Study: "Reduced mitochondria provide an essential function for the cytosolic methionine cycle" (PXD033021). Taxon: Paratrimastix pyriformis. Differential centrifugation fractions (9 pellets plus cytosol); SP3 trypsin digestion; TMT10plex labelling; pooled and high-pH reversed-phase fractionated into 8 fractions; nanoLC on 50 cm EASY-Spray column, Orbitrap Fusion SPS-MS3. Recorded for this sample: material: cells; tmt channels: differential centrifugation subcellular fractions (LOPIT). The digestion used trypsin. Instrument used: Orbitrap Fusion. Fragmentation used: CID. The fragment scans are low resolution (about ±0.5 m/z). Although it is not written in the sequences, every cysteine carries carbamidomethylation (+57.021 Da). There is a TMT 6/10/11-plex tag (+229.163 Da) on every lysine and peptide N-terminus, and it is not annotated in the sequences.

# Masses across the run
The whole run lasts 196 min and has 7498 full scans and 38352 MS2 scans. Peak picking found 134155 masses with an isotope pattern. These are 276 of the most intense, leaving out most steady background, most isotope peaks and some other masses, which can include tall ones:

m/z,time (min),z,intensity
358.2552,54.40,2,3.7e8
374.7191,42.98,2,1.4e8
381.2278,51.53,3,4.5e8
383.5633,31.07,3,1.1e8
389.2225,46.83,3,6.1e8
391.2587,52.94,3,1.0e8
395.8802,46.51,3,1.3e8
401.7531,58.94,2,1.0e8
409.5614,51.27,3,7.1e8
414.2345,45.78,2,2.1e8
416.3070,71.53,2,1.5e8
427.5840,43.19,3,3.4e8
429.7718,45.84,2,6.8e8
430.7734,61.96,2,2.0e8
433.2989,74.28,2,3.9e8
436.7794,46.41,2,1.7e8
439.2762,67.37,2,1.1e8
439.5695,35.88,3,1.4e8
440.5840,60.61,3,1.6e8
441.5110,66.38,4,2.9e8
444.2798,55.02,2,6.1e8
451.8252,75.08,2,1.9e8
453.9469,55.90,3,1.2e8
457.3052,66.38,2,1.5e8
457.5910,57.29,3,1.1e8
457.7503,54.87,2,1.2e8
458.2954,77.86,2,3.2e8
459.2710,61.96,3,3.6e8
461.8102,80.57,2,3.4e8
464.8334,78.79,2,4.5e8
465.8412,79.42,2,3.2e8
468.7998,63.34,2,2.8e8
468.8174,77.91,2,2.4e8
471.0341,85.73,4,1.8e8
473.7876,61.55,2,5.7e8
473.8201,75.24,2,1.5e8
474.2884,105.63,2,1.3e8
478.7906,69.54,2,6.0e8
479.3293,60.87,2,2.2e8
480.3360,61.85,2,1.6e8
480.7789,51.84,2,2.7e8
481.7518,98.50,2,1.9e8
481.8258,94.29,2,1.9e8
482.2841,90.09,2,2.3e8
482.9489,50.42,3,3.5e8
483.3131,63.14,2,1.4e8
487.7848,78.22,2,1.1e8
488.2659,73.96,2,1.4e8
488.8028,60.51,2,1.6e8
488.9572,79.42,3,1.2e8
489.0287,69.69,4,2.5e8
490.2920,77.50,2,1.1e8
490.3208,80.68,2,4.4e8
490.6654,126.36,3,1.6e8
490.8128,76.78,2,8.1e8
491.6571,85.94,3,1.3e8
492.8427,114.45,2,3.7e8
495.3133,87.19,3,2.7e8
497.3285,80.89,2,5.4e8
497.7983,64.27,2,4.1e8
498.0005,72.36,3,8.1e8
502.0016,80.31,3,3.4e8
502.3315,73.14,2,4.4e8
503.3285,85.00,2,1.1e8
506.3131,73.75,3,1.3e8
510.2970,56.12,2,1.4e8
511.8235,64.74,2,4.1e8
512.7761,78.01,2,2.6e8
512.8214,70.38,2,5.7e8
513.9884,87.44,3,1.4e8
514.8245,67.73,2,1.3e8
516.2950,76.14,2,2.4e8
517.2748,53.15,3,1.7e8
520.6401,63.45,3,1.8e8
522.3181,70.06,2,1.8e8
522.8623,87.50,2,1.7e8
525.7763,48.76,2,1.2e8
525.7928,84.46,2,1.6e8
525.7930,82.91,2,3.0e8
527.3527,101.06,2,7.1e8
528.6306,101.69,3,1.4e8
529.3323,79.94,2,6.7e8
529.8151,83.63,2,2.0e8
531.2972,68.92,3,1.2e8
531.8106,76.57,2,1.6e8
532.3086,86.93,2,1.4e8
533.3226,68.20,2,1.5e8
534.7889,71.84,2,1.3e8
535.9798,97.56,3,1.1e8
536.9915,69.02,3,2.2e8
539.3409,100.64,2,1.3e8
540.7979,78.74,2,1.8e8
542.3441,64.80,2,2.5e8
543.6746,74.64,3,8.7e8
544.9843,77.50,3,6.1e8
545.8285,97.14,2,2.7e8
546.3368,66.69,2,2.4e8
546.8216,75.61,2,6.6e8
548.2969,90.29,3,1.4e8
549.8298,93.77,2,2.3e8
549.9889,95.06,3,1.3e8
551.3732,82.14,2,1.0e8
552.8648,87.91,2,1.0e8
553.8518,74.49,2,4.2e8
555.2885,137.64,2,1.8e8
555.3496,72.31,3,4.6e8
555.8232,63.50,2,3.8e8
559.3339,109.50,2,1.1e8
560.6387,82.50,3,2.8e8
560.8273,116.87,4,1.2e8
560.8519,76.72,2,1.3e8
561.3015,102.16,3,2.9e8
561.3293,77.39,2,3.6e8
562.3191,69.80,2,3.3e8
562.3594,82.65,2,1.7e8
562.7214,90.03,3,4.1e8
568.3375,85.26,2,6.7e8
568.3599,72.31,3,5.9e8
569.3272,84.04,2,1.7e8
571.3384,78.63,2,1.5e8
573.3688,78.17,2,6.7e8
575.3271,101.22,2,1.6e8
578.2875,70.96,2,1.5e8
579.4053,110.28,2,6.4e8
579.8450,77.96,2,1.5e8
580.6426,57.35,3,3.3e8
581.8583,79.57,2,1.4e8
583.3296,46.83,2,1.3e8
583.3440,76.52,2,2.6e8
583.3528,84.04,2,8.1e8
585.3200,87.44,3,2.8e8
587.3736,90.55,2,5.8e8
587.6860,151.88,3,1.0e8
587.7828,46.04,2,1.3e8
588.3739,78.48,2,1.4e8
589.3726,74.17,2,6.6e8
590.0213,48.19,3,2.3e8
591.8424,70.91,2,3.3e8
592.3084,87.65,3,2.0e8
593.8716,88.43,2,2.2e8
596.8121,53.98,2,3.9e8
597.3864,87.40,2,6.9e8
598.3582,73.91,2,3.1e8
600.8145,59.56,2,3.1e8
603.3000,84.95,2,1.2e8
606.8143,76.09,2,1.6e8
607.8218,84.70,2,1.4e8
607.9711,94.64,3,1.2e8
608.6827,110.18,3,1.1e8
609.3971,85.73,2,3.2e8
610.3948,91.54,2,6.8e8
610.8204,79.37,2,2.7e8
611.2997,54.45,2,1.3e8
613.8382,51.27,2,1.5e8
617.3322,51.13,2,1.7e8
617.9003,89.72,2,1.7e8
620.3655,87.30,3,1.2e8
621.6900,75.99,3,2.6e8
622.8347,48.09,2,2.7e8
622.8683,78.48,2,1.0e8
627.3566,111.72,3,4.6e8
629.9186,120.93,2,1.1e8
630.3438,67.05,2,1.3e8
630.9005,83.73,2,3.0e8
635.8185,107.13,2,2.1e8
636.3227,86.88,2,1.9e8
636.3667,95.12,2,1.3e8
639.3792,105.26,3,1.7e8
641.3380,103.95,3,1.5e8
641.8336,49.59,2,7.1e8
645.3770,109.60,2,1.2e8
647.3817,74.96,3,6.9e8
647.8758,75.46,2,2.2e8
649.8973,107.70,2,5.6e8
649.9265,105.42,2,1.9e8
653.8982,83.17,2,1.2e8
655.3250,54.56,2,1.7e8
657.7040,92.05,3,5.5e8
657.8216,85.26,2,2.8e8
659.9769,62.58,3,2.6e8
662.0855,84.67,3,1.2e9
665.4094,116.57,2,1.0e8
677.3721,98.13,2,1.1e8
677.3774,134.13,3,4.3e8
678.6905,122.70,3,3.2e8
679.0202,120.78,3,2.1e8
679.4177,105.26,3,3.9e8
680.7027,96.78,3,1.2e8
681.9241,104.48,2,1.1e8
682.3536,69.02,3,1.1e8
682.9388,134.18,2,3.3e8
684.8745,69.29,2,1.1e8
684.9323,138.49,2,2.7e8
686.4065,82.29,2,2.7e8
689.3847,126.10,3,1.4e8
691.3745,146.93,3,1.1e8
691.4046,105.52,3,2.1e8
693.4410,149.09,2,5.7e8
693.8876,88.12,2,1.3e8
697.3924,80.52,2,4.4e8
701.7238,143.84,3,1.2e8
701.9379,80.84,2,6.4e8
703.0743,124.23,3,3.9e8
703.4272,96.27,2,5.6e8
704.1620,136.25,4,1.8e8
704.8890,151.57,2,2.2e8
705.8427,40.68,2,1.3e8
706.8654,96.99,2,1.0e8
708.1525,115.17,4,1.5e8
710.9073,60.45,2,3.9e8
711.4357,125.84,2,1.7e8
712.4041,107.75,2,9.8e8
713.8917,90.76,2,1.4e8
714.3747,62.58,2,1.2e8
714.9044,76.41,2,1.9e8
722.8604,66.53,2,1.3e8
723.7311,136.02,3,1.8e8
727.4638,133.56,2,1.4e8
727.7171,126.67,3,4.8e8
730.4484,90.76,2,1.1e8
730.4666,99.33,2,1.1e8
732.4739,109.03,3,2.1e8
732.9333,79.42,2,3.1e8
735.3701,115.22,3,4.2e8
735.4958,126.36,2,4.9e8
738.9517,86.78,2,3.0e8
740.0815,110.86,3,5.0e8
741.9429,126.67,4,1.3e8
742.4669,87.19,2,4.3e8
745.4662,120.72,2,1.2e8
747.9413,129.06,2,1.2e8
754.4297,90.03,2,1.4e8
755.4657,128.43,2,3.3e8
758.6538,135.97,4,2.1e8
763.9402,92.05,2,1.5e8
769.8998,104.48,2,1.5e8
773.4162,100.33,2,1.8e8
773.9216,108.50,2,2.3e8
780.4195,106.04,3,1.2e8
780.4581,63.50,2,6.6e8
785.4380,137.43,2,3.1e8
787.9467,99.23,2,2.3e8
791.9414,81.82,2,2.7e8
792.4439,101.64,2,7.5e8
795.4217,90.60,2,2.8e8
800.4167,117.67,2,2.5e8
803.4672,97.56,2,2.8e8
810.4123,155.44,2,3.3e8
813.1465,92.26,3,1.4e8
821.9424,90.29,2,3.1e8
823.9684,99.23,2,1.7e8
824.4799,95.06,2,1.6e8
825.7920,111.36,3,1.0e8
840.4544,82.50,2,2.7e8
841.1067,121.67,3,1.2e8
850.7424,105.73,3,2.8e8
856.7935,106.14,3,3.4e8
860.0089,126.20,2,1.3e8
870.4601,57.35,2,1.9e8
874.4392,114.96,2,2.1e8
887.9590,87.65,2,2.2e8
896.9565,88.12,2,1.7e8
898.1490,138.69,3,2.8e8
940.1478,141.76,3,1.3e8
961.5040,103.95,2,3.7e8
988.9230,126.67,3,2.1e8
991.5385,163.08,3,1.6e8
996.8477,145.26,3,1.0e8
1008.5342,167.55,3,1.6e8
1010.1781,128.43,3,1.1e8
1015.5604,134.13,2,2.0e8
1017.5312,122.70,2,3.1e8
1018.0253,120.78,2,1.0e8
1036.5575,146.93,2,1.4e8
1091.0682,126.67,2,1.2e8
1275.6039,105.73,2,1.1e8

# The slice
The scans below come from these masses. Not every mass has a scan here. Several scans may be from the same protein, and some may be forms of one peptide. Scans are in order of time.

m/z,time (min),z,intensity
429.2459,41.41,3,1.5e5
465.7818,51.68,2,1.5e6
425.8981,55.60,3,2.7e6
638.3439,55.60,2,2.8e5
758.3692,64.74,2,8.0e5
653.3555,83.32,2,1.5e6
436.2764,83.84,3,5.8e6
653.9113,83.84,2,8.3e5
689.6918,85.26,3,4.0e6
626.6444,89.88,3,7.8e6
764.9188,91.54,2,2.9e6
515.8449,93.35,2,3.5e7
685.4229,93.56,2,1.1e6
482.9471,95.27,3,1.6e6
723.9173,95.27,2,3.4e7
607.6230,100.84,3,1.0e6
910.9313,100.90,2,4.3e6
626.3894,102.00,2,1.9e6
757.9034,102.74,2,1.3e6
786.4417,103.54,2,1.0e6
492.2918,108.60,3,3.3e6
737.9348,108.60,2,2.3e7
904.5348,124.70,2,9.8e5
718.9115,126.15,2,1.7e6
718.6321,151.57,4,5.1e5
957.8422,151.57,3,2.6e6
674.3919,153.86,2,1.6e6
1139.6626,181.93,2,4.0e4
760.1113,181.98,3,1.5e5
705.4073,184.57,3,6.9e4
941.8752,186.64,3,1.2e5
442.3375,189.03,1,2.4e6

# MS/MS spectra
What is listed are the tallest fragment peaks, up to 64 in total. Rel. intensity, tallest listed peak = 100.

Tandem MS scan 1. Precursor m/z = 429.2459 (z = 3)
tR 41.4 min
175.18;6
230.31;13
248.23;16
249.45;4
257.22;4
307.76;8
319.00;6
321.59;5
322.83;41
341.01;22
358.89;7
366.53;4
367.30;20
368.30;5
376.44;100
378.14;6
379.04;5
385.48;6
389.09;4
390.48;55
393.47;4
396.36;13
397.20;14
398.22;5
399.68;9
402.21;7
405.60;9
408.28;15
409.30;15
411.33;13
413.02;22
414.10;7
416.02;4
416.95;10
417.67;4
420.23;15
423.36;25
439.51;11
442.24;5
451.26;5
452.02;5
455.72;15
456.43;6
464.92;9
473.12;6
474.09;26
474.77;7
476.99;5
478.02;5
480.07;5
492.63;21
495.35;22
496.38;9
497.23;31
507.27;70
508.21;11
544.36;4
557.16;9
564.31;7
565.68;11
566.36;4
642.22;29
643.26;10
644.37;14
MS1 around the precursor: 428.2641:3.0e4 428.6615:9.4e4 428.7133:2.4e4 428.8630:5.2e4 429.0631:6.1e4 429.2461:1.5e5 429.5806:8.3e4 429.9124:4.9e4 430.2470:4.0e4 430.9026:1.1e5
Top candidate: no reliable match

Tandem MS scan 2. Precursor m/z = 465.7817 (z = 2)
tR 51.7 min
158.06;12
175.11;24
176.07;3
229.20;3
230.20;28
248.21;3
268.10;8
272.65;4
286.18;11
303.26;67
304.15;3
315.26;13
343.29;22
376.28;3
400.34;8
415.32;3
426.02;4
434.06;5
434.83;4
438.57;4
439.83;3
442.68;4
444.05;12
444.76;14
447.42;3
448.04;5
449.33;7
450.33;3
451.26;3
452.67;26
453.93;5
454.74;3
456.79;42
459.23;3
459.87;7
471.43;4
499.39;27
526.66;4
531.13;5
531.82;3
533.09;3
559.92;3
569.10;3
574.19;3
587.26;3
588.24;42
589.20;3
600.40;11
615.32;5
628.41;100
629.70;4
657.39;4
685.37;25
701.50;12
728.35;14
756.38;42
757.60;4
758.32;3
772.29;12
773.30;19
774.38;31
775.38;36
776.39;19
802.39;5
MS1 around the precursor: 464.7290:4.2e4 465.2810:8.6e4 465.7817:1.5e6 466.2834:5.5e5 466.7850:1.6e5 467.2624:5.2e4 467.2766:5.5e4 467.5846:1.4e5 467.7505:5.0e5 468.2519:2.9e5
Top candidate: IGVEGAR - 0.40; else LGVEGAR - 0.40
From: Uncharacterized protein (PAPYR_10862, A0ABQ8U8W1)
Peak annotations (first sequence):
  158.06 y1-NH3
  175.11 y1
  229.20 y2-NH3
  286.18 y3-NH3
  303.26 y3
  315.26 a1
  343.29 b1
  400.34 b2
  456.79 precursor-H2O(2+)
  471.43 a3
  499.39 b3
  588.24 y6
  589.20 y6 isotope
  600.40 a4
  628.41 b4
  657.39 a5
  685.37 b5
  756.38 b6

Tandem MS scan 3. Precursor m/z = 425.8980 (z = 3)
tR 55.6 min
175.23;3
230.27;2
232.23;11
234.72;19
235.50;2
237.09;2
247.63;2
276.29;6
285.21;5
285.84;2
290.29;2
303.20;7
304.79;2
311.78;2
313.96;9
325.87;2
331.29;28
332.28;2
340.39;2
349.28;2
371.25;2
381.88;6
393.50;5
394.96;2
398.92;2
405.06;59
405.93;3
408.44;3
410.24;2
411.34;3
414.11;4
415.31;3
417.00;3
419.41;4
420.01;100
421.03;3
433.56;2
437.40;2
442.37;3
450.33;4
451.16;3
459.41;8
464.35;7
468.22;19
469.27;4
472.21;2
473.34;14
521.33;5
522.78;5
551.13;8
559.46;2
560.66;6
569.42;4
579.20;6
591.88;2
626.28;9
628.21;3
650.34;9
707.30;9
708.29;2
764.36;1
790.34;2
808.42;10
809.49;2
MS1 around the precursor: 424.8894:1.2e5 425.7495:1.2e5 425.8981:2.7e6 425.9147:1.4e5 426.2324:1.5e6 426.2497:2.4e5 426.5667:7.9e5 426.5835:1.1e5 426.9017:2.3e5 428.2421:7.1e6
Top candidate: YWAGTHVGR - 0.99
From: Vacuolar protein sorting protein vps66 (PAPYR_4322, A0ABQ8UMA7)
Peak annotations:
  175.23 y1
  232.23 y2
  234.72 y4(2+)
  285.21 y5(2+)
  313.96 y6(2+)
  331.29 y3
  349.28 y7(2+)
  405.06 b5(2+)
  420.01 precursor-H2O(3+)
  442.37 y8(2+)
  468.22 y4
  469.27 y4 isotope
  473.34 b6(2+)
  522.78 b7(2+)
  551.13 b8(2+) or a2
  569.42 y5
  579.20 b2
  626.28 y6
  650.34 b3
  707.30 b4
  708.29 b4 isotope
  808.42 b5
  809.49 b5 isotope

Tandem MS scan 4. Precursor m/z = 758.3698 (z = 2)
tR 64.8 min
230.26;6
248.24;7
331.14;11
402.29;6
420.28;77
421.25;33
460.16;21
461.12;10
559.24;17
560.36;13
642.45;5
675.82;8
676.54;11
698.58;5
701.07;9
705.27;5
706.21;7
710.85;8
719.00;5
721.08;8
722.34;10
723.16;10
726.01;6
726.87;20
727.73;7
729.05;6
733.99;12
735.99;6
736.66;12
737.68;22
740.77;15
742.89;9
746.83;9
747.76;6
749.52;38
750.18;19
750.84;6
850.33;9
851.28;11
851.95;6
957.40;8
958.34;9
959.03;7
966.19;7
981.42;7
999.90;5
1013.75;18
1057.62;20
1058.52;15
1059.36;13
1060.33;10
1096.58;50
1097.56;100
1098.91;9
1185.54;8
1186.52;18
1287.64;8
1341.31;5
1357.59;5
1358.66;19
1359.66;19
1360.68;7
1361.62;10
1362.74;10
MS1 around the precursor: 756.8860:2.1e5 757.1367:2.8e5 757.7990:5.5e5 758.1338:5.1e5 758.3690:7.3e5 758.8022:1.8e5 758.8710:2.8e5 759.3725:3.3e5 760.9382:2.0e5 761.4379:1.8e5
Top candidate: TEVYQMDGSTR - 0.99
From: CAAX prenyl protease (PAPYR_438, A0ABQ8UZI0)
Peak annotations:
  331.14 b1
  402.29 y4-H2O
  420.28 y4
  460.16 b2
  559.24 b3
  705.27 b4-NH3
  722.34 b4
  749.52 precursor-H2O(2+)
  850.33 b5
  957.40 y8
  981.42 b6
  1096.58 b7
  1185.54 y10

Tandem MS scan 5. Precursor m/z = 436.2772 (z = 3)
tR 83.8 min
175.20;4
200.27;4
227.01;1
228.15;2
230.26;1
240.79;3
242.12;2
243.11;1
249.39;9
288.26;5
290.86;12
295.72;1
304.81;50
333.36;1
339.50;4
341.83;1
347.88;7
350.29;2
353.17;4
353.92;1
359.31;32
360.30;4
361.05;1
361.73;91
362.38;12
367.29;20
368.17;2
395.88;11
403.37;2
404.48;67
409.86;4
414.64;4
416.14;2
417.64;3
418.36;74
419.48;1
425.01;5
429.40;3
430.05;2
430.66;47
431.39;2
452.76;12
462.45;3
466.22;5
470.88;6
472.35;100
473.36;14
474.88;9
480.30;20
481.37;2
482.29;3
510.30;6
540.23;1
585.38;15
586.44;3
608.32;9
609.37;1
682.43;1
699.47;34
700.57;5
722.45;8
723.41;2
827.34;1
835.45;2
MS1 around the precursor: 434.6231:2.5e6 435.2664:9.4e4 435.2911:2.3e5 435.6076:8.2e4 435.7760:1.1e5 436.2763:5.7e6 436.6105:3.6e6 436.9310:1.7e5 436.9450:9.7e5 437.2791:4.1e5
Top candidate: HLQNILALR - 0.99
From: Methylenetetrahydrofolate reductase 1 (PAPYR_5097, A0ABQ8UQQ9)
Peak annotations:
  175.20 y1
  240.79 b2(2+)
  288.26 y2
  304.81 b3(2+)
  359.31 y3
  360.30 y3 isotope
  361.73 b4(2+)
  367.29 b1
  368.17 b1 isotope
  418.36 b5(2+)
  430.66 precursor-H2O(3+)
  470.88 y8(2+)
  472.35 y4
  473.36 y4 isotope
  474.88 b6(2+)
  480.30 b2
  481.37 b2 isotope
  510.30 b7(2+)
  585.38 y5
  586.44 y5 isotope
  608.32 b3
  609.37 b3 isotope
  699.47 y6
  700.57 y6 isotope
  722.45 b4
  723.41 b4 isotope

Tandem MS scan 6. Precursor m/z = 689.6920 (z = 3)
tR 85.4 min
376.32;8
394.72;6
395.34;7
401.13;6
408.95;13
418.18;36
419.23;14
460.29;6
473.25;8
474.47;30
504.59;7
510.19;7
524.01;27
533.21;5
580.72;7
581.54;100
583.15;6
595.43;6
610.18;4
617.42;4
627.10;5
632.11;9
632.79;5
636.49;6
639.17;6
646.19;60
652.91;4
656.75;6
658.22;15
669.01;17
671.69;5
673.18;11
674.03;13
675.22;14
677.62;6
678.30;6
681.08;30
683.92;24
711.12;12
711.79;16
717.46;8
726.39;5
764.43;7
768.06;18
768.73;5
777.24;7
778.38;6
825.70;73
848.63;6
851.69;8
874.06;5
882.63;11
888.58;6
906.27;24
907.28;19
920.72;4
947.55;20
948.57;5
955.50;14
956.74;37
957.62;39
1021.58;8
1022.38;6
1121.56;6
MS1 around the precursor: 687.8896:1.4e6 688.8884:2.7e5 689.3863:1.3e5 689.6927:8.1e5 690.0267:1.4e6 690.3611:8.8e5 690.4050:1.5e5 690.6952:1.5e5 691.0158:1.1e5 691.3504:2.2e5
Top candidate: KQTMVDEMIDNER - 0.99
From: Fcf2 pre-rRNA processing protein (PAPYR_7227, A0ABQ8UIQ9)
Peak annotations:
  401.13 y3-NH3
  408.95 b3(2+)
  418.18 y3
  419.23 y3 isotope
  474.47 b4(2+)
  524.01 b5(2+)
  533.21 y4
  581.54 b6(2+)
  646.19 y5
  683.92 precursor-H2O(3+)
  711.79 b8(2+)
  768.06 b9(2+)
  777.24 y6
  825.70 b10(2+)
  882.63 b11(2+)
  906.27 y7
  947.55 b4
  948.57 b4 isotope

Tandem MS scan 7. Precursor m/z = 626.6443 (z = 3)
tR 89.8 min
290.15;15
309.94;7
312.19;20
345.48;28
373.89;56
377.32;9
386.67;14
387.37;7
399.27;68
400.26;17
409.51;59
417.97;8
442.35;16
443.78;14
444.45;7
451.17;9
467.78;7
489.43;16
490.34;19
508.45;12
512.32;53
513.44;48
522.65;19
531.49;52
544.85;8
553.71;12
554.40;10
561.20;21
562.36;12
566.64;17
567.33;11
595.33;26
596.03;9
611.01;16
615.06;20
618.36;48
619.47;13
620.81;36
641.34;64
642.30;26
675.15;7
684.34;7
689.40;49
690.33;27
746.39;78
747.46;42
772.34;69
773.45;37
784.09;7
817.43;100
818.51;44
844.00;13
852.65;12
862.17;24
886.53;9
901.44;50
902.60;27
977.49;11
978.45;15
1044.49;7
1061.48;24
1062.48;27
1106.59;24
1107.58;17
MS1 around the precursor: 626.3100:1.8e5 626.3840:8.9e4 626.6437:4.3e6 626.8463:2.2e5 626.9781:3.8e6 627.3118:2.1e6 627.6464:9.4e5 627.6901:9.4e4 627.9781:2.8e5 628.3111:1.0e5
Top candidate: FLAGAGACEMELSHR - 0.99
From: CCT-theta (PAPYR_2880, A0ABQ8UNA1)
Peak annotations:
  312.19 y2
  377.32 b1
  386.67 y6(2+)
  399.27 y3
  400.26 y3 isotope
  409.51 b7(2+)
  442.35 y7-H2O(2+)
  451.17 y7(2+)
  489.43 b8(2+)
  490.34 b2
  512.32 y4
  531.49 y8(2+)
  544.85 b9-H2O(2+)
  553.71 b9(2+)
  566.64 y9(2+)
  595.33 y10(2+)
  618.36 b4
  620.81 precursor-H2O(3+)
  641.34 y5
  642.30 y5 isotope
  689.40 b5
  690.33 b5 isotope
  746.39 b6
  747.46 b6 isotope
  772.34 y6
  773.45 y6 isotope
  784.09 b13(2+)
  817.43 b7
  818.51 b7 isotope
  852.65 b14(2+)
  901.44 y7
  902.60 y7 isotope
  977.49 b8
  1044.49 y8-NH3
  1061.48 y8
  1106.59 b9
  1107.58 b9 isotope

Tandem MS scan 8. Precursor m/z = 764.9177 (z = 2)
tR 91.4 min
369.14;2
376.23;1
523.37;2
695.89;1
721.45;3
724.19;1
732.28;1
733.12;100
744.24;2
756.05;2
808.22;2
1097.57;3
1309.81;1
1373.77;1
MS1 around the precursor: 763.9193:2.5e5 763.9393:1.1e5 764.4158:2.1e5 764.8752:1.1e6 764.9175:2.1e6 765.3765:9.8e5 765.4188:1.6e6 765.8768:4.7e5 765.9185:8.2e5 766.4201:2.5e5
Top candidate: M[Oxidation]MGQDVVFK - 0.65; else MM[Oxidation]GQDVVFK - 0.25
From: CCT-theta (PAPYR_2880, A0ABQ8UNA1)
Peak annotations (first sequence):
  376.23 y1
  523.37 y2
  721.45 y4

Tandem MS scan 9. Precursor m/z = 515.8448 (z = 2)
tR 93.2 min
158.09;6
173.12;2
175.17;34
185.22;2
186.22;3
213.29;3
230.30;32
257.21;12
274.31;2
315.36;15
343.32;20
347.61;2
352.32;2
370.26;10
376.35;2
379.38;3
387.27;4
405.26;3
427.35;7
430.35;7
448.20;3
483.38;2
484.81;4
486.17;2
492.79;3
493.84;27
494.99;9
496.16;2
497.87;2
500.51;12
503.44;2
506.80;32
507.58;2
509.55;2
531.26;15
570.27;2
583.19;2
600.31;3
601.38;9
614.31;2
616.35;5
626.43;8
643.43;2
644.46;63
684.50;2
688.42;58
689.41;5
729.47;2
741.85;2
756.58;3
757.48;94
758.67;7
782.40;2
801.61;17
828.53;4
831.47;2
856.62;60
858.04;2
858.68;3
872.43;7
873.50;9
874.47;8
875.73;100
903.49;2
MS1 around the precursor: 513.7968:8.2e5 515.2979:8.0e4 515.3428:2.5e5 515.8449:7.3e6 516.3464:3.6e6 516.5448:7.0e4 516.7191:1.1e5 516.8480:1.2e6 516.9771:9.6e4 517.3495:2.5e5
Top candidate: ISTILVR - 0.95
From: CCT-theta (PAPYR_2880, A0ABQ8UNA1)
Peak annotations:
  158.09 y1-NH3
  175.17 y1
  257.21 y2-NH3
  274.31 y2
  315.36 a1
  343.32 b1
  370.26 y3-NH3
  387.27 y3
  430.35 b2
  483.38 y4-NH3
  500.51 y4
  503.44 a3
  506.80 precursor-H2O(2+)
  531.26 b3
  601.38 y5
  626.43 b4-H2O
  644.46 b4
  688.42 y6
  689.41 y6 isotope
  757.48 b5
  758.67 b5 isotope
  856.62 b6

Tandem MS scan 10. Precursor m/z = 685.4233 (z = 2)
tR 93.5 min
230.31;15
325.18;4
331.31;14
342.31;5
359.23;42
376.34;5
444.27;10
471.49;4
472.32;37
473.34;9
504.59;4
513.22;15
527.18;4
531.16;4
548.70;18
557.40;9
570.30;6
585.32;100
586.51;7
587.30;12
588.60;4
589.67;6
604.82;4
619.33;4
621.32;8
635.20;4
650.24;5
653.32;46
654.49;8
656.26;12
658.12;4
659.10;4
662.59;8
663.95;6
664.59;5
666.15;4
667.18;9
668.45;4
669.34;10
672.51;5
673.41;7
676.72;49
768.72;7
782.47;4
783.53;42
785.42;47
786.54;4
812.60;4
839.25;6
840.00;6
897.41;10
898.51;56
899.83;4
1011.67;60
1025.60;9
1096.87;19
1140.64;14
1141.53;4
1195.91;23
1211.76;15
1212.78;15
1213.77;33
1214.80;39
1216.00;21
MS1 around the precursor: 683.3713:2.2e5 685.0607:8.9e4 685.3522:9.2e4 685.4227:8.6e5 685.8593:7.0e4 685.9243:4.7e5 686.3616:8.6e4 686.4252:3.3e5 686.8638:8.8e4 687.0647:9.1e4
Top candidate: ELLVVNQAVR - 0.99
From: Uncharacterized protein (PAPYR_6615, A0ABQ8UM04)
Peak annotations:
  331.31 a1
  359.23 b1
  444.27 a2
  472.32 b2
  473.34 y4
  557.40 a3
  570.30 y5-NH3
  585.32 b3
  586.51 b3 isotope
  587.30 y5
  668.45 y6-H2O
  669.34 y6-NH3
  676.72 precursor-H2O(2+)
  783.53 b5
  785.42 y7
  786.54 y7 isotope
  898.51 y8
  1011.67 y9
  1025.60 b7
  1195.91 b9

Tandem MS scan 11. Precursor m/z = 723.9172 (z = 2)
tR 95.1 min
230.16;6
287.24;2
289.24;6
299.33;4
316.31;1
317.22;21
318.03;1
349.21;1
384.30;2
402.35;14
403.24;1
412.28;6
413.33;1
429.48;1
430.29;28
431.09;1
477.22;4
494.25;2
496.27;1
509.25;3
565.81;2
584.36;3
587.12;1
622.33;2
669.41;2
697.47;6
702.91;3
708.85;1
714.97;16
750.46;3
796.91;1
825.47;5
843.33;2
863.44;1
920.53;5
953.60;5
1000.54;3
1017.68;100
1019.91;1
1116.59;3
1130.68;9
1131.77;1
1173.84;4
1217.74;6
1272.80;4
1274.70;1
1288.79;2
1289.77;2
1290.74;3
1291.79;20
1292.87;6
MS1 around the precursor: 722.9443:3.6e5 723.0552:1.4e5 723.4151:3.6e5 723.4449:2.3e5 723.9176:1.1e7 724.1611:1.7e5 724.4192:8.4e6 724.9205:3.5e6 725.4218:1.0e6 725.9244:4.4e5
Top candidate: SIPGLQQYGVR - 0.99
From: CCT-theta (PAPYR_2880, A0ABQ8UNA1)
Peak annotations:
  289.24 a1
  317.22 b1
  402.35 a2
  412.28 b2-H2O
  413.33 b2-H2O isotope
  430.29 b2
  431.09 b2 isotope
  477.22 y4-NH3
  494.25 y4
  584.36 b4
  697.47 b5
  714.97 precursor-H2O(2+)
  750.46 y6
  825.47 b6
  920.53 y8
  953.60 b7
  1000.54 y9-NH3
  1017.68 y9
  1116.59 b8
  1130.68 y10
  1131.77 y10 isotope
  1173.84 b9
  1272.80 b10

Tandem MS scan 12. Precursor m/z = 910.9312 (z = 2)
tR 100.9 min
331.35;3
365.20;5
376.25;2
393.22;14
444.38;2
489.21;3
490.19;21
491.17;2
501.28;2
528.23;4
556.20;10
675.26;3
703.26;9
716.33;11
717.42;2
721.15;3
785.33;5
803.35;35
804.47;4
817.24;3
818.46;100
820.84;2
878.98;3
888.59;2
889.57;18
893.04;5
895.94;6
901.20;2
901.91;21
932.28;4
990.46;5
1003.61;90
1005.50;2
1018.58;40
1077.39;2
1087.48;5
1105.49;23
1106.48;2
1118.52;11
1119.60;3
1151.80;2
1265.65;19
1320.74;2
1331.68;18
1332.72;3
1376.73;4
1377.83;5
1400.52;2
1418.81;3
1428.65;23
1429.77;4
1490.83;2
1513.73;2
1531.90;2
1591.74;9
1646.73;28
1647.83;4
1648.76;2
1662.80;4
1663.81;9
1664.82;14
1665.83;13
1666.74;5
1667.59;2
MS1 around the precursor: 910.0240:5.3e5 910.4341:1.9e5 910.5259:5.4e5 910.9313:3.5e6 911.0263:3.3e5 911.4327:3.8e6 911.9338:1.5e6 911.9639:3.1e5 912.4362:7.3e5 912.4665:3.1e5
Top candidate: YYFDAESPESIDR - 0.99
From: Non-specific serine/threonine protein kinase (PAPYR_10880, A0ABQ8UAS8)
Peak annotations:
  365.20 a1
  393.22 b1
  490.19 y4
  491.17 y4 isotope
  528.23 a2
  556.20 b2
  675.26 a3
  703.26 b3
  716.33 y6
  717.42 y6 isotope
  785.33 y7-H2O
  803.35 y7
  804.47 y7 isotope
  818.46 b4
  889.57 b5
  901.91 precursor-H2O(2+)
  932.28 y8
  990.46 a6
  1003.61 y9
  1018.58 b6
  1087.48 b7-H2O
  1105.49 b7
  1106.48 b7 isotope
  1118.52 y10
  1119.60 y10 isotope
  1265.65 y11
  1331.68 b9
  1332.72 b9 isotope
  1400.52 b10-H2O
  1418.81 b10
  1428.65 y12
  1429.77 y12 isotope
  1513.73 b11-H2O
  1531.90 b11
  1646.73 b12
  1647.83 b12 isotope

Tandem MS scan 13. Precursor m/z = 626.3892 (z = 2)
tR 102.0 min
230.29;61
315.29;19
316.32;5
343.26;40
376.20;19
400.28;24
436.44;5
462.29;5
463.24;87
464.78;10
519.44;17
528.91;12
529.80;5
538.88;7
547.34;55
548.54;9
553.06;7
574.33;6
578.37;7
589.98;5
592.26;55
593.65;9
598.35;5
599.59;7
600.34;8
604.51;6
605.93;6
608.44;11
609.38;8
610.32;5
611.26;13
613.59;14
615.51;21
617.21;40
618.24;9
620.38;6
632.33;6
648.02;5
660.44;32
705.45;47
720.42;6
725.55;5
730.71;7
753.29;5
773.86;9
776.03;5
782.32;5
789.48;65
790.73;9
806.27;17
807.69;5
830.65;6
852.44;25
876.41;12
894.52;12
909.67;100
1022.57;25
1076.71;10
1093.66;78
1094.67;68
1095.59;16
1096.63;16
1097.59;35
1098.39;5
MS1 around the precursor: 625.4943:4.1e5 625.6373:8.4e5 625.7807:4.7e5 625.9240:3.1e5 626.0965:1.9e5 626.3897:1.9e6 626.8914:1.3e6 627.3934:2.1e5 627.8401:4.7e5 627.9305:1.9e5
Top candidate: LGFIESK - 0.99
From: F-box domain-containing protein (PAPYR_2684, A0ABQ8UNU8)
Peak annotations:
  315.29 a1
  343.26 b1
  376.20 y1
  400.28 b2
  463.24 y2
  519.44 a3
  547.34 b3
  574.33 y3-H2O
  592.26 y3
  617.21 precursor-H2O(2+)
  660.44 b4
  705.45 y4
  789.48 b5
  852.44 y5
  876.41 b6
  909.67 y6

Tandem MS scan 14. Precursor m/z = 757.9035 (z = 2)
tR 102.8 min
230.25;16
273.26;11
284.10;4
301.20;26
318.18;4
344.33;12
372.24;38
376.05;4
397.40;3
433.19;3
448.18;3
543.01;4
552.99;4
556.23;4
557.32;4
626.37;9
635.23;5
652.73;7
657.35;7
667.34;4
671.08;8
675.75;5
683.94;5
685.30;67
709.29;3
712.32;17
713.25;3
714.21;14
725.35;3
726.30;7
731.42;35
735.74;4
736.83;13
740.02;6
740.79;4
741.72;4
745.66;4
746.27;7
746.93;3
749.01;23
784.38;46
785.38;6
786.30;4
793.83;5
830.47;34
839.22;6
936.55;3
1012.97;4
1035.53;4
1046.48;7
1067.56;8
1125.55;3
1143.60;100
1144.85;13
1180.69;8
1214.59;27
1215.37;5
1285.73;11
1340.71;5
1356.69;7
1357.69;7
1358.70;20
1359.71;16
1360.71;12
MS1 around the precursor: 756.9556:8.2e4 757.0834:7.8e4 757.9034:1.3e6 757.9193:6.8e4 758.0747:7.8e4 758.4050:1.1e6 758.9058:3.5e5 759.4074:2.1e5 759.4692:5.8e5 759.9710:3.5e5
Top candidate: AAPSEVPWLCR - 0.99
From: Uncharacterized protein (PAPYR_6615, A0ABQ8UM04)
Peak annotations:
  273.26 a1
  301.20 b1
  318.18 y2-NH3
  344.33 a2
  372.24 b2
  448.18 y3
  556.23 b4
  657.35 a5
  667.34 b5-H2O
  685.30 b5
  731.42 y5
  749.01 precursor-H2O(2+)
  784.38 b6
  785.38 b6 isotope
  830.47 y6
  1046.48 y8
  1067.56 b8
  1125.55 y9-H2O
  1143.60 y9
  1180.69 b9
  1214.59 y10
  1340.71 b10

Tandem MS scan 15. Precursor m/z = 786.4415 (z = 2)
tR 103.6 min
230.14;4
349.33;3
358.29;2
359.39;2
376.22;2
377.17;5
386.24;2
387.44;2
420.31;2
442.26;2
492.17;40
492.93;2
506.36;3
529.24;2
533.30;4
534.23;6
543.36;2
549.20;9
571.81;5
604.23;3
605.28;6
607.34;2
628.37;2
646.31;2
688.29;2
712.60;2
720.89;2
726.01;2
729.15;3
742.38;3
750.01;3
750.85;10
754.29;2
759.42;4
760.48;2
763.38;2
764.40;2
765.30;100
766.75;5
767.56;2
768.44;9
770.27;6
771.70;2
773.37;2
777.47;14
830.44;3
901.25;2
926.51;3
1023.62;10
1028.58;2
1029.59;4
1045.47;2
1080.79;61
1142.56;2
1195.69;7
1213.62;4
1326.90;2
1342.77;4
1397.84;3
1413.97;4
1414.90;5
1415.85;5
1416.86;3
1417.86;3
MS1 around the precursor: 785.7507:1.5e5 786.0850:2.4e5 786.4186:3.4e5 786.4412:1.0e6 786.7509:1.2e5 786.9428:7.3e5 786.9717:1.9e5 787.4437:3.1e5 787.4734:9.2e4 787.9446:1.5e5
Top candidate: FDGPPSAQLALAR - 0.99
From: PH domain-containing protein (PAPYR_8163, A0ABQ8UBC8)
Peak annotations:
  349.33 a1
  359.39 y3
  377.17 b1
  492.17 b2
  543.36 y5
  549.20 b3
  646.31 b4
  742.38 y7
  777.47 precursor-H2O(2+)
  830.44 b6
  926.51 y9
  1023.62 y10
  1029.59 b8
  1080.79 y11
  1142.56 b9
  1213.62 b10
  1326.90 b11
  1397.84 b12

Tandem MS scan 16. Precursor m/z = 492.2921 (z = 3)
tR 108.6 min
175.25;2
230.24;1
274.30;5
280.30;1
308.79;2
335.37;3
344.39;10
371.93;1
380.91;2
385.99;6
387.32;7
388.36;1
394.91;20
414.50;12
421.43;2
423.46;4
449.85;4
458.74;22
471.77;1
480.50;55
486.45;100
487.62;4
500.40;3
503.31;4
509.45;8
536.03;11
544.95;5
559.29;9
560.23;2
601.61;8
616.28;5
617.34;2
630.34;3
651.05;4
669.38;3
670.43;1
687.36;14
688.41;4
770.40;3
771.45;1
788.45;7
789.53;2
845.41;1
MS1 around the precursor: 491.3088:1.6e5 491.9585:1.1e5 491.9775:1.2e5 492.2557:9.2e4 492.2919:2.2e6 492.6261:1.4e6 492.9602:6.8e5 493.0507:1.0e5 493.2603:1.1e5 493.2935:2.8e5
Top candidate: LCLATGATALVR - 0.99
From: CCT-theta (PAPYR_2880, A0ABQ8UNA1)
Peak annotations:
  274.30 y2
  344.39 y7(2+)
  387.32 y3
  388.36 y3 isotope
  394.91 y8(2+)
  414.50 b6-H2O(2+)
  423.46 b6(2+)
  449.85 b7-H2O(2+)
  458.74 b7(2+)
  486.45 precursor-H2O(3+)
  500.40 b8-H2O(2+)
  503.31 b2
  509.45 b8(2+)
  536.03 b9-H2O(2+)
  544.95 b9(2+)
  559.29 y5
  560.23 y5 isotope
  601.61 b10(2+)
  616.28 b3
  617.34 b3 isotope
  630.34 y6
  651.05 b11(2+)
  687.36 y7 or b4

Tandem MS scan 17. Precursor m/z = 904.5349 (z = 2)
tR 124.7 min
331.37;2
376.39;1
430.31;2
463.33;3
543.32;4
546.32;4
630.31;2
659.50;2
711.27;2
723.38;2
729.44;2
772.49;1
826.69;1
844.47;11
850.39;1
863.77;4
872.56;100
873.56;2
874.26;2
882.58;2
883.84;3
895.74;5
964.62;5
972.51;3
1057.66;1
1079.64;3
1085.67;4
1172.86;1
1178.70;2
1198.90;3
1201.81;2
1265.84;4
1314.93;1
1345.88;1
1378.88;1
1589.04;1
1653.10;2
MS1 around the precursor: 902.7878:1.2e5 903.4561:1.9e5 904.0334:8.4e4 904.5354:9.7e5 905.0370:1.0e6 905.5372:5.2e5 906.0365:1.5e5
Top candidate: TVLSVDQIIM[Oxidation]SK - 0.99
From: CCT-theta (PAPYR_2880, A0ABQ8UNA1)
Peak annotations:
  376.39 y1
  430.31 b2
  463.33 y2
  543.32 b3
  630.31 b4
  711.27 b5-H2O
  723.38 y4
  844.47 b6
  895.74 precursor-H2O(2+)
  964.62 y6
  972.51 b7
  1079.64 y7
  1085.67 b8
  1198.90 b9
  1265.84 y9
  1345.88 b10

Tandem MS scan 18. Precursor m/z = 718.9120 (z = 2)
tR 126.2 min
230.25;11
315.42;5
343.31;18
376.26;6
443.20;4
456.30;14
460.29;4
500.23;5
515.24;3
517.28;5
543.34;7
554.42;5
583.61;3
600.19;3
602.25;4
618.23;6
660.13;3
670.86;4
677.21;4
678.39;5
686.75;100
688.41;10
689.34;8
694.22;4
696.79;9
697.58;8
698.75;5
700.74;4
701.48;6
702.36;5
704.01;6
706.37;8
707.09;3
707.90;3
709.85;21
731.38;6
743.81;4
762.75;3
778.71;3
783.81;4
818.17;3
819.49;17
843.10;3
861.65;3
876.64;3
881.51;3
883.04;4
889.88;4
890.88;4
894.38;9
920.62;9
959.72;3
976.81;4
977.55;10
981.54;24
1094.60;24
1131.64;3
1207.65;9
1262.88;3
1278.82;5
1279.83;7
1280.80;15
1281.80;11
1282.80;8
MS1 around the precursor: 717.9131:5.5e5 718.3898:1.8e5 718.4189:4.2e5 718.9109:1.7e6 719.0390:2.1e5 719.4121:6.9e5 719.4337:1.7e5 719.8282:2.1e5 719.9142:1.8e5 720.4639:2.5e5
Top candidate: LLSYLTGPGMR - 0.99
From: HutD (PAPYR_3447, A0ABQ8UST3)
Peak annotations:
  343.31 b1
  443.20 y4-NH3
  456.30 b2
  460.29 y4
  500.23 y5-NH3
  515.24 a3
  517.28 y5
  543.34 b3
  600.19 y6-H2O
  618.23 y6
  678.39 a4
  688.41 b4-H2O
  706.37 b4
  709.85 precursor-H2O(2+)
  731.38 y7
  819.49 b5
  894.38 y8
  920.62 b6
  977.55 b7
  981.54 y9
  1094.60 y10
  1131.64 b9

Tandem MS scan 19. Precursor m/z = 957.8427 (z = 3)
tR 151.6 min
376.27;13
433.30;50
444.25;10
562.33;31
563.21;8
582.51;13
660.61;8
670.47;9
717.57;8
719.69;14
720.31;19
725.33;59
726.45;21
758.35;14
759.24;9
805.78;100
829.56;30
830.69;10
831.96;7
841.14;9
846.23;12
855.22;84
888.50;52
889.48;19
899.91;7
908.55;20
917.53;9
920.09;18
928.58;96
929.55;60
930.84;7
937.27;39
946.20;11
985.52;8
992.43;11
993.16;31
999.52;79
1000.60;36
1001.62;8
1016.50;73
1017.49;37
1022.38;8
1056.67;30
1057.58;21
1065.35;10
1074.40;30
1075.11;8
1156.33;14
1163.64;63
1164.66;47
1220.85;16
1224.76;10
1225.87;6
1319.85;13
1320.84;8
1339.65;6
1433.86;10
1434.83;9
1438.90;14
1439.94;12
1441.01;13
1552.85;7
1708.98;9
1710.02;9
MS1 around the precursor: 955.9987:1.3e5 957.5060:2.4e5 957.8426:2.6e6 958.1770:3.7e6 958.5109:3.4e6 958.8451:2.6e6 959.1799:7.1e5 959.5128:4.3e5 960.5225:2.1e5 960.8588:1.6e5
Top candidate: TIWGAAVAGPADVNGVFGAYYEGK - 0.99
From: Methylenetetrahydrofolate reductase 1 (PAPYR_5097, A0ABQ8UQQ9)
Peak annotations:
  376.27 y1
  433.30 y2
  444.25 b2
  562.33 y3
  563.21 y3 isotope
  582.51 y8(2+)
  660.61 y10(2+)
  670.47 b12(2+)
  717.57 y11(2+)
  720.31 b13(2+)
  725.33 y4
  726.45 y4 isotope
  805.78 b15(2+)
  829.56 b6
  830.69 b6 isotope
  846.23 b16-H2O(2+)
  855.22 b16(2+)
  888.50 y5
  889.48 y5 isotope
  908.55 y15(2+)
  928.58 b7 or b17(2+)
  937.27 y16(2+)
  992.43 b19(2+)
  999.52 b8
  1000.60 b8 isotope
  1016.50 y7
  1017.49 y7 isotope
  1022.38 y18(2+)
  1056.67 b9
  1065.35 b20-H2O(2+)
  1074.40 b20(2+)
  1163.64 y8
  1164.66 y8 isotope
  1224.76 b11
  1225.87 b11 isotope
  1339.65 b12
  1433.86 y11
  1434.83 y11 isotope
  1438.90 b13
  1439.94 b13 isotope
  1552.85 b14
  1708.98 b16
  1710.02 b16 isotope

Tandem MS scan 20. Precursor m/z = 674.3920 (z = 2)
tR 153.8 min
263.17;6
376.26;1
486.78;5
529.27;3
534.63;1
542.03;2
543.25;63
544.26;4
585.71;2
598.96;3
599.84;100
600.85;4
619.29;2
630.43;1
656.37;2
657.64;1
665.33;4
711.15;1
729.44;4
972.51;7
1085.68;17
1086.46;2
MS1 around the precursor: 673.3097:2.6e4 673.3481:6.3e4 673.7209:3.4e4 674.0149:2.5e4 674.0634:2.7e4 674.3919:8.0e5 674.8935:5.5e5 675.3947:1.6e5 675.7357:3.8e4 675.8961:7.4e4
Compared with scan 17, this peptide measures about 460.29 Da lighter. Shared peaks include scan 17's b3, b4, b7 and b8. Moved by the same mass: scan 17's y4 to 263.17 (y2 here).
Top candidate: TVLSVDQIIM - 0.99
From: CCT-theta (PAPYR_2880, A0ABQ8UNA1)
Peak annotations:
  263.17 y2
  376.26 y3
  543.25 b3
  544.26 b3 isotope
  630.43 b4
  665.33 precursor-H2O(2+)
  729.44 b5
  972.51 b7
  1085.68 b8

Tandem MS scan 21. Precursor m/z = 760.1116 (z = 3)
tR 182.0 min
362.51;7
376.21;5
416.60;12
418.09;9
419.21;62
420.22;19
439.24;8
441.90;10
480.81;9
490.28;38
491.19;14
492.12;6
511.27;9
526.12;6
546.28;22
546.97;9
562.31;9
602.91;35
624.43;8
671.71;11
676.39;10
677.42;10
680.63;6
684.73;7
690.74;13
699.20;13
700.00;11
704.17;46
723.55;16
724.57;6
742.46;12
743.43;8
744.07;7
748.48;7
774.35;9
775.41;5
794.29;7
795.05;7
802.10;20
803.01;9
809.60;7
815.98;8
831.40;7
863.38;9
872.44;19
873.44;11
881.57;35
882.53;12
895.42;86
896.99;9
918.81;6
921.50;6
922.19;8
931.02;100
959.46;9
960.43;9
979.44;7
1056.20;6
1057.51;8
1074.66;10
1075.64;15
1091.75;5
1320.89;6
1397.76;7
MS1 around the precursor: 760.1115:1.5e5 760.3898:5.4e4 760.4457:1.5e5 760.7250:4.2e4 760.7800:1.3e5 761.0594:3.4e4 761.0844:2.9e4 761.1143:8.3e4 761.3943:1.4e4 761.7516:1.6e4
Top candidate: LPALVASPLLDSPVWAPFR - 0.99
From: Helicase ATP-binding domain-containing protein (PAPYR_4963, A0ABQ8UIV7)
Peak annotations:
  419.21 y3
  420.22 y3 isotope
  490.28 y4
  491.19 y4 isotope
  511.27 b3
  546.28 b9(2+)
  602.91 b10(2+)
  624.43 b4
  676.39 y5
  699.20 y12(2+)
  704.17 b12(2+)
  723.55 b5
  724.57 b5 isotope
  802.10 b14(2+)
  872.44 y7
  873.44 y7 isotope
  881.57 b7
  882.53 b7 isotope
  895.42 b15(2+)
  921.50 b16-H2O(2+)
  931.02 b16(2+)
  959.46 y8
  1057.51 y9-NH3
  1074.66 y9
  1091.75 b9
  1397.76 y12

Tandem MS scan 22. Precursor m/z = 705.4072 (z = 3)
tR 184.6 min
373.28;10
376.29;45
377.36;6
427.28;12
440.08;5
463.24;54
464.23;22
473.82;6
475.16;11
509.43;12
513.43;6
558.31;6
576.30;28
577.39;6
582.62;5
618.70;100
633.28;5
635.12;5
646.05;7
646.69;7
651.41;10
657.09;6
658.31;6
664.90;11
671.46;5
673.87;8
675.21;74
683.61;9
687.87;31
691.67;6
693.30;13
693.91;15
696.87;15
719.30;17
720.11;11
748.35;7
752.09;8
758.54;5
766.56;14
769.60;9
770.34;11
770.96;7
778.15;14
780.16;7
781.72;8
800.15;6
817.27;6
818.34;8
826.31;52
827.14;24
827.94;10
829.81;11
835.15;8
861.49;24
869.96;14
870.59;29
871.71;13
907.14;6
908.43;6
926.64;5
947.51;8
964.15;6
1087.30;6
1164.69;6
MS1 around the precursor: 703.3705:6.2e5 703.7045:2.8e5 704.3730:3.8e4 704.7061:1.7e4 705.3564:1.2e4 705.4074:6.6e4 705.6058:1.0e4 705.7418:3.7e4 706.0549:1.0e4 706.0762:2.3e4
Top candidate: FNAAAIEAFALW[Trp->Kynurenin]LSK - 0.90
From: Methylenetetrahydrofolate reductase 1 (PAPYR_5097, A0ABQ8UQQ9)
Peak annotations:
  376.29 y1
  463.24 y2
  464.23 y2 isotope
  473.82 b7(2+)
  509.43 b8(2+)
  558.31 y3-H2O
  576.30 y3
  577.39 y3 isotope
  618.70 b10(2+)
  633.28 b4
  675.21 b11(2+)
  748.35 y4-H2O
  766.56 y4
  770.34 b12(2+)
  826.31 b13(2+)
  869.96 b14(2+) or y14(2+)
  1164.69 b9

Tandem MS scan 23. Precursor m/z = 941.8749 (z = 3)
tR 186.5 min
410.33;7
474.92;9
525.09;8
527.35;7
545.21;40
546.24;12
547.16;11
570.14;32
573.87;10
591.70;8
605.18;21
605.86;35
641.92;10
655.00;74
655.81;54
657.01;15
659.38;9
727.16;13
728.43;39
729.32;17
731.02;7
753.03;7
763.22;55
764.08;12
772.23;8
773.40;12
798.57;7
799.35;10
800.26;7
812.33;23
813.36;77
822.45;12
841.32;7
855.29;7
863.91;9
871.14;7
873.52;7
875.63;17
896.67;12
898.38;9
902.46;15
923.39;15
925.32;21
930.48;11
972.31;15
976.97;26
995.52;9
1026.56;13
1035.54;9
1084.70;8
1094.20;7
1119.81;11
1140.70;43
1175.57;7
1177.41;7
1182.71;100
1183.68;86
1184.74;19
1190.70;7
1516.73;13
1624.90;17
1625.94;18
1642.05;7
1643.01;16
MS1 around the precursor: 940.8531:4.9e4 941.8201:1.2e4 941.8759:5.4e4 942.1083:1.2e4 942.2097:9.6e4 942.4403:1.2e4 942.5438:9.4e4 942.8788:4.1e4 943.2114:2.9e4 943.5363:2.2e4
Top candidate: TLEILPELAVFSVPNVVDIPTATR - 0.90
From: CCT-theta (PAPYR_2880, A0ABQ8UNA1)
Peak annotations:
  527.35 y5-H2O
  545.21 y5
  546.24 y5 isotope
  570.14 b8(2+)
  591.70 y11(2+)
  655.00 b10(2+)
  728.43 b11(2+)
  763.22 b12-H2O(2+)
  772.23 b12(2+)
  773.40 y7
  896.67 b6
  976.97 b16(2+)
  1026.56 b17(2+)
  1182.71 y11
  1183.68 y11 isotope
  1190.70 y22(2+)
  1642.05 b13

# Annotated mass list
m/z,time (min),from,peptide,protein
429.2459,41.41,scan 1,unassigned,-
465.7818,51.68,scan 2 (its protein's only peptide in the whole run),IGVEGAR (I or L uncertain),Uncharacterized protein (A0ABQ8U8W1) (rests on one peptide)
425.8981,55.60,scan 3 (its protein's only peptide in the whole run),YWAGTHVGR,Vacuolar protein sorting protein vps66 (A0ABQ8UMA7) (rests on one peptide)
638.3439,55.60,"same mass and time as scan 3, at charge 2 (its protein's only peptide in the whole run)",YWAGTHVGR,Vacuolar protein sorting protein vps66 (A0ABQ8UMA7) (rests on one peptide)
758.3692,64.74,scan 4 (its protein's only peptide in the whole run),TEVYQMDGSTR,CAAX prenyl protease (A0ABQ8UZI0) (rests on one peptide)
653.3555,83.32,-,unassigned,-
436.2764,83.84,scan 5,HLQNILALR,Methylenetetrahydrofolate reductase 1 (A0ABQ8UQQ9)
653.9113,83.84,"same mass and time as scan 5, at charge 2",HLQNILALR,Methylenetetrahydrofolate reductase 1 (A0ABQ8UQQ9)
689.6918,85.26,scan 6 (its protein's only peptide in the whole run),KQTMVDEMIDNER,Fcf2 pre-rRNA processing protein (A0ABQ8UIQ9) (rests on one peptide)
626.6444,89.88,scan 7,FLAGAGACEMELSHR,CCT-theta (A0ABQ8UNA1)
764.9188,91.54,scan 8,M[Oxidation]MGQDVVFK (site uncertain),CCT-theta (A0ABQ8UNA1)
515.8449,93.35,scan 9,ISTILVR,CCT-theta (A0ABQ8UNA1)
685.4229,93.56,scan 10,ELLVVNQAVR,Uncharacterized protein (A0ABQ8UM04)
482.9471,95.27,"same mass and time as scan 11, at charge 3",SIPGLQQYGVR,CCT-theta (A0ABQ8UNA1)
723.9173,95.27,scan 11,SIPGLQQYGVR,CCT-theta (A0ABQ8UNA1)
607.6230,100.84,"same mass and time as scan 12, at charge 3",YYFDAESPESIDR,Non-specific serine/threonine protein kinase (A0ABQ8UAS8)
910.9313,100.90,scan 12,YYFDAESPESIDR,Non-specific serine/threonine protein kinase (A0ABQ8UAS8)
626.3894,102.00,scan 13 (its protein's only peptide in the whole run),LGFIESK,F-box domain-containing protein (A0ABQ8UNU8) (rests on one peptide)
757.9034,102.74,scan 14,AAPSEVPWLCR,Uncharacterized protein (A0ABQ8UM04)
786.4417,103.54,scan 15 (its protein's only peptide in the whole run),FDGPPSAQLALAR,PH domain-containing protein (A0ABQ8UBC8) (rests on one peptide)
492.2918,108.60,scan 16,LCLATGATALVR,CCT-theta (A0ABQ8UNA1)
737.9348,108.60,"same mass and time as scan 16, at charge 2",LCLATGATALVR,CCT-theta (A0ABQ8UNA1)
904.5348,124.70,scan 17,TVLSVDQIIM[Oxidation]SK,CCT-theta (A0ABQ8UNA1)
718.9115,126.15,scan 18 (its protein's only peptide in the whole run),LLSYLTGPGMR,HutD (A0ABQ8UST3) (rests on one peptide)
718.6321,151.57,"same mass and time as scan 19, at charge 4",TIWGAAVAGPADVNGVFGAYYEGK,Methylenetetrahydrofolate reductase 1 (A0ABQ8UQQ9)
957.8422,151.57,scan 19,TIWGAAVAGPADVNGVFGAYYEGK,Methylenetetrahydrofolate reductase 1 (A0ABQ8UQQ9)
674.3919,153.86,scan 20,TVLSVDQIIM,CCT-theta (A0ABQ8UNA1)
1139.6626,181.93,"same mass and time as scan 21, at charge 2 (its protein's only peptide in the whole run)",LPALVASPLLDSPVWAPFR,Helicase ATP-binding domain-containing protein (A0ABQ8UIV7) (rests on one peptide)
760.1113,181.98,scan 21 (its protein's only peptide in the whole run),LPALVASPLLDSPVWAPFR,Helicase ATP-binding domain-containing protein (A0ABQ8UIV7) (rests on one peptide)
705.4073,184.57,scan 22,FNAAAIEAFALW[Trp->Kynurenin]LSK,Methylenetetrahydrofolate reductase 1 (A0ABQ8UQQ9)
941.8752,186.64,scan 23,TLEILPELAVFSVPNVVDIPTATR,CCT-theta (A0ABQ8UNA1)
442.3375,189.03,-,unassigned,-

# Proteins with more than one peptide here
- Scans 5, 19 and 22: 3 peptides of Methylenetetrahydrofolate reductase 1 (PAPYR_5097, A0ABQ8UQQ9). These scans cover residues 104-112, 353-376 and 505-519 of its 566 residues.
- Scans 7, 8, 9, 11, 16, 17, 20 and 23: 8 peptides of CCT-theta (PAPYR_2880, A0ABQ8UNA1). These scans cover residues 11-19, 127-150, 313-324, 363-369, 399-413, 420-430 and 506-517 of its 535 residues.
- Scans 10 and 14: 2 peptides of Uncharacterized protein (PAPYR_6615, A0ABQ8UM04). These scans cover residues 310-319 and 531-541 of its 567 residues.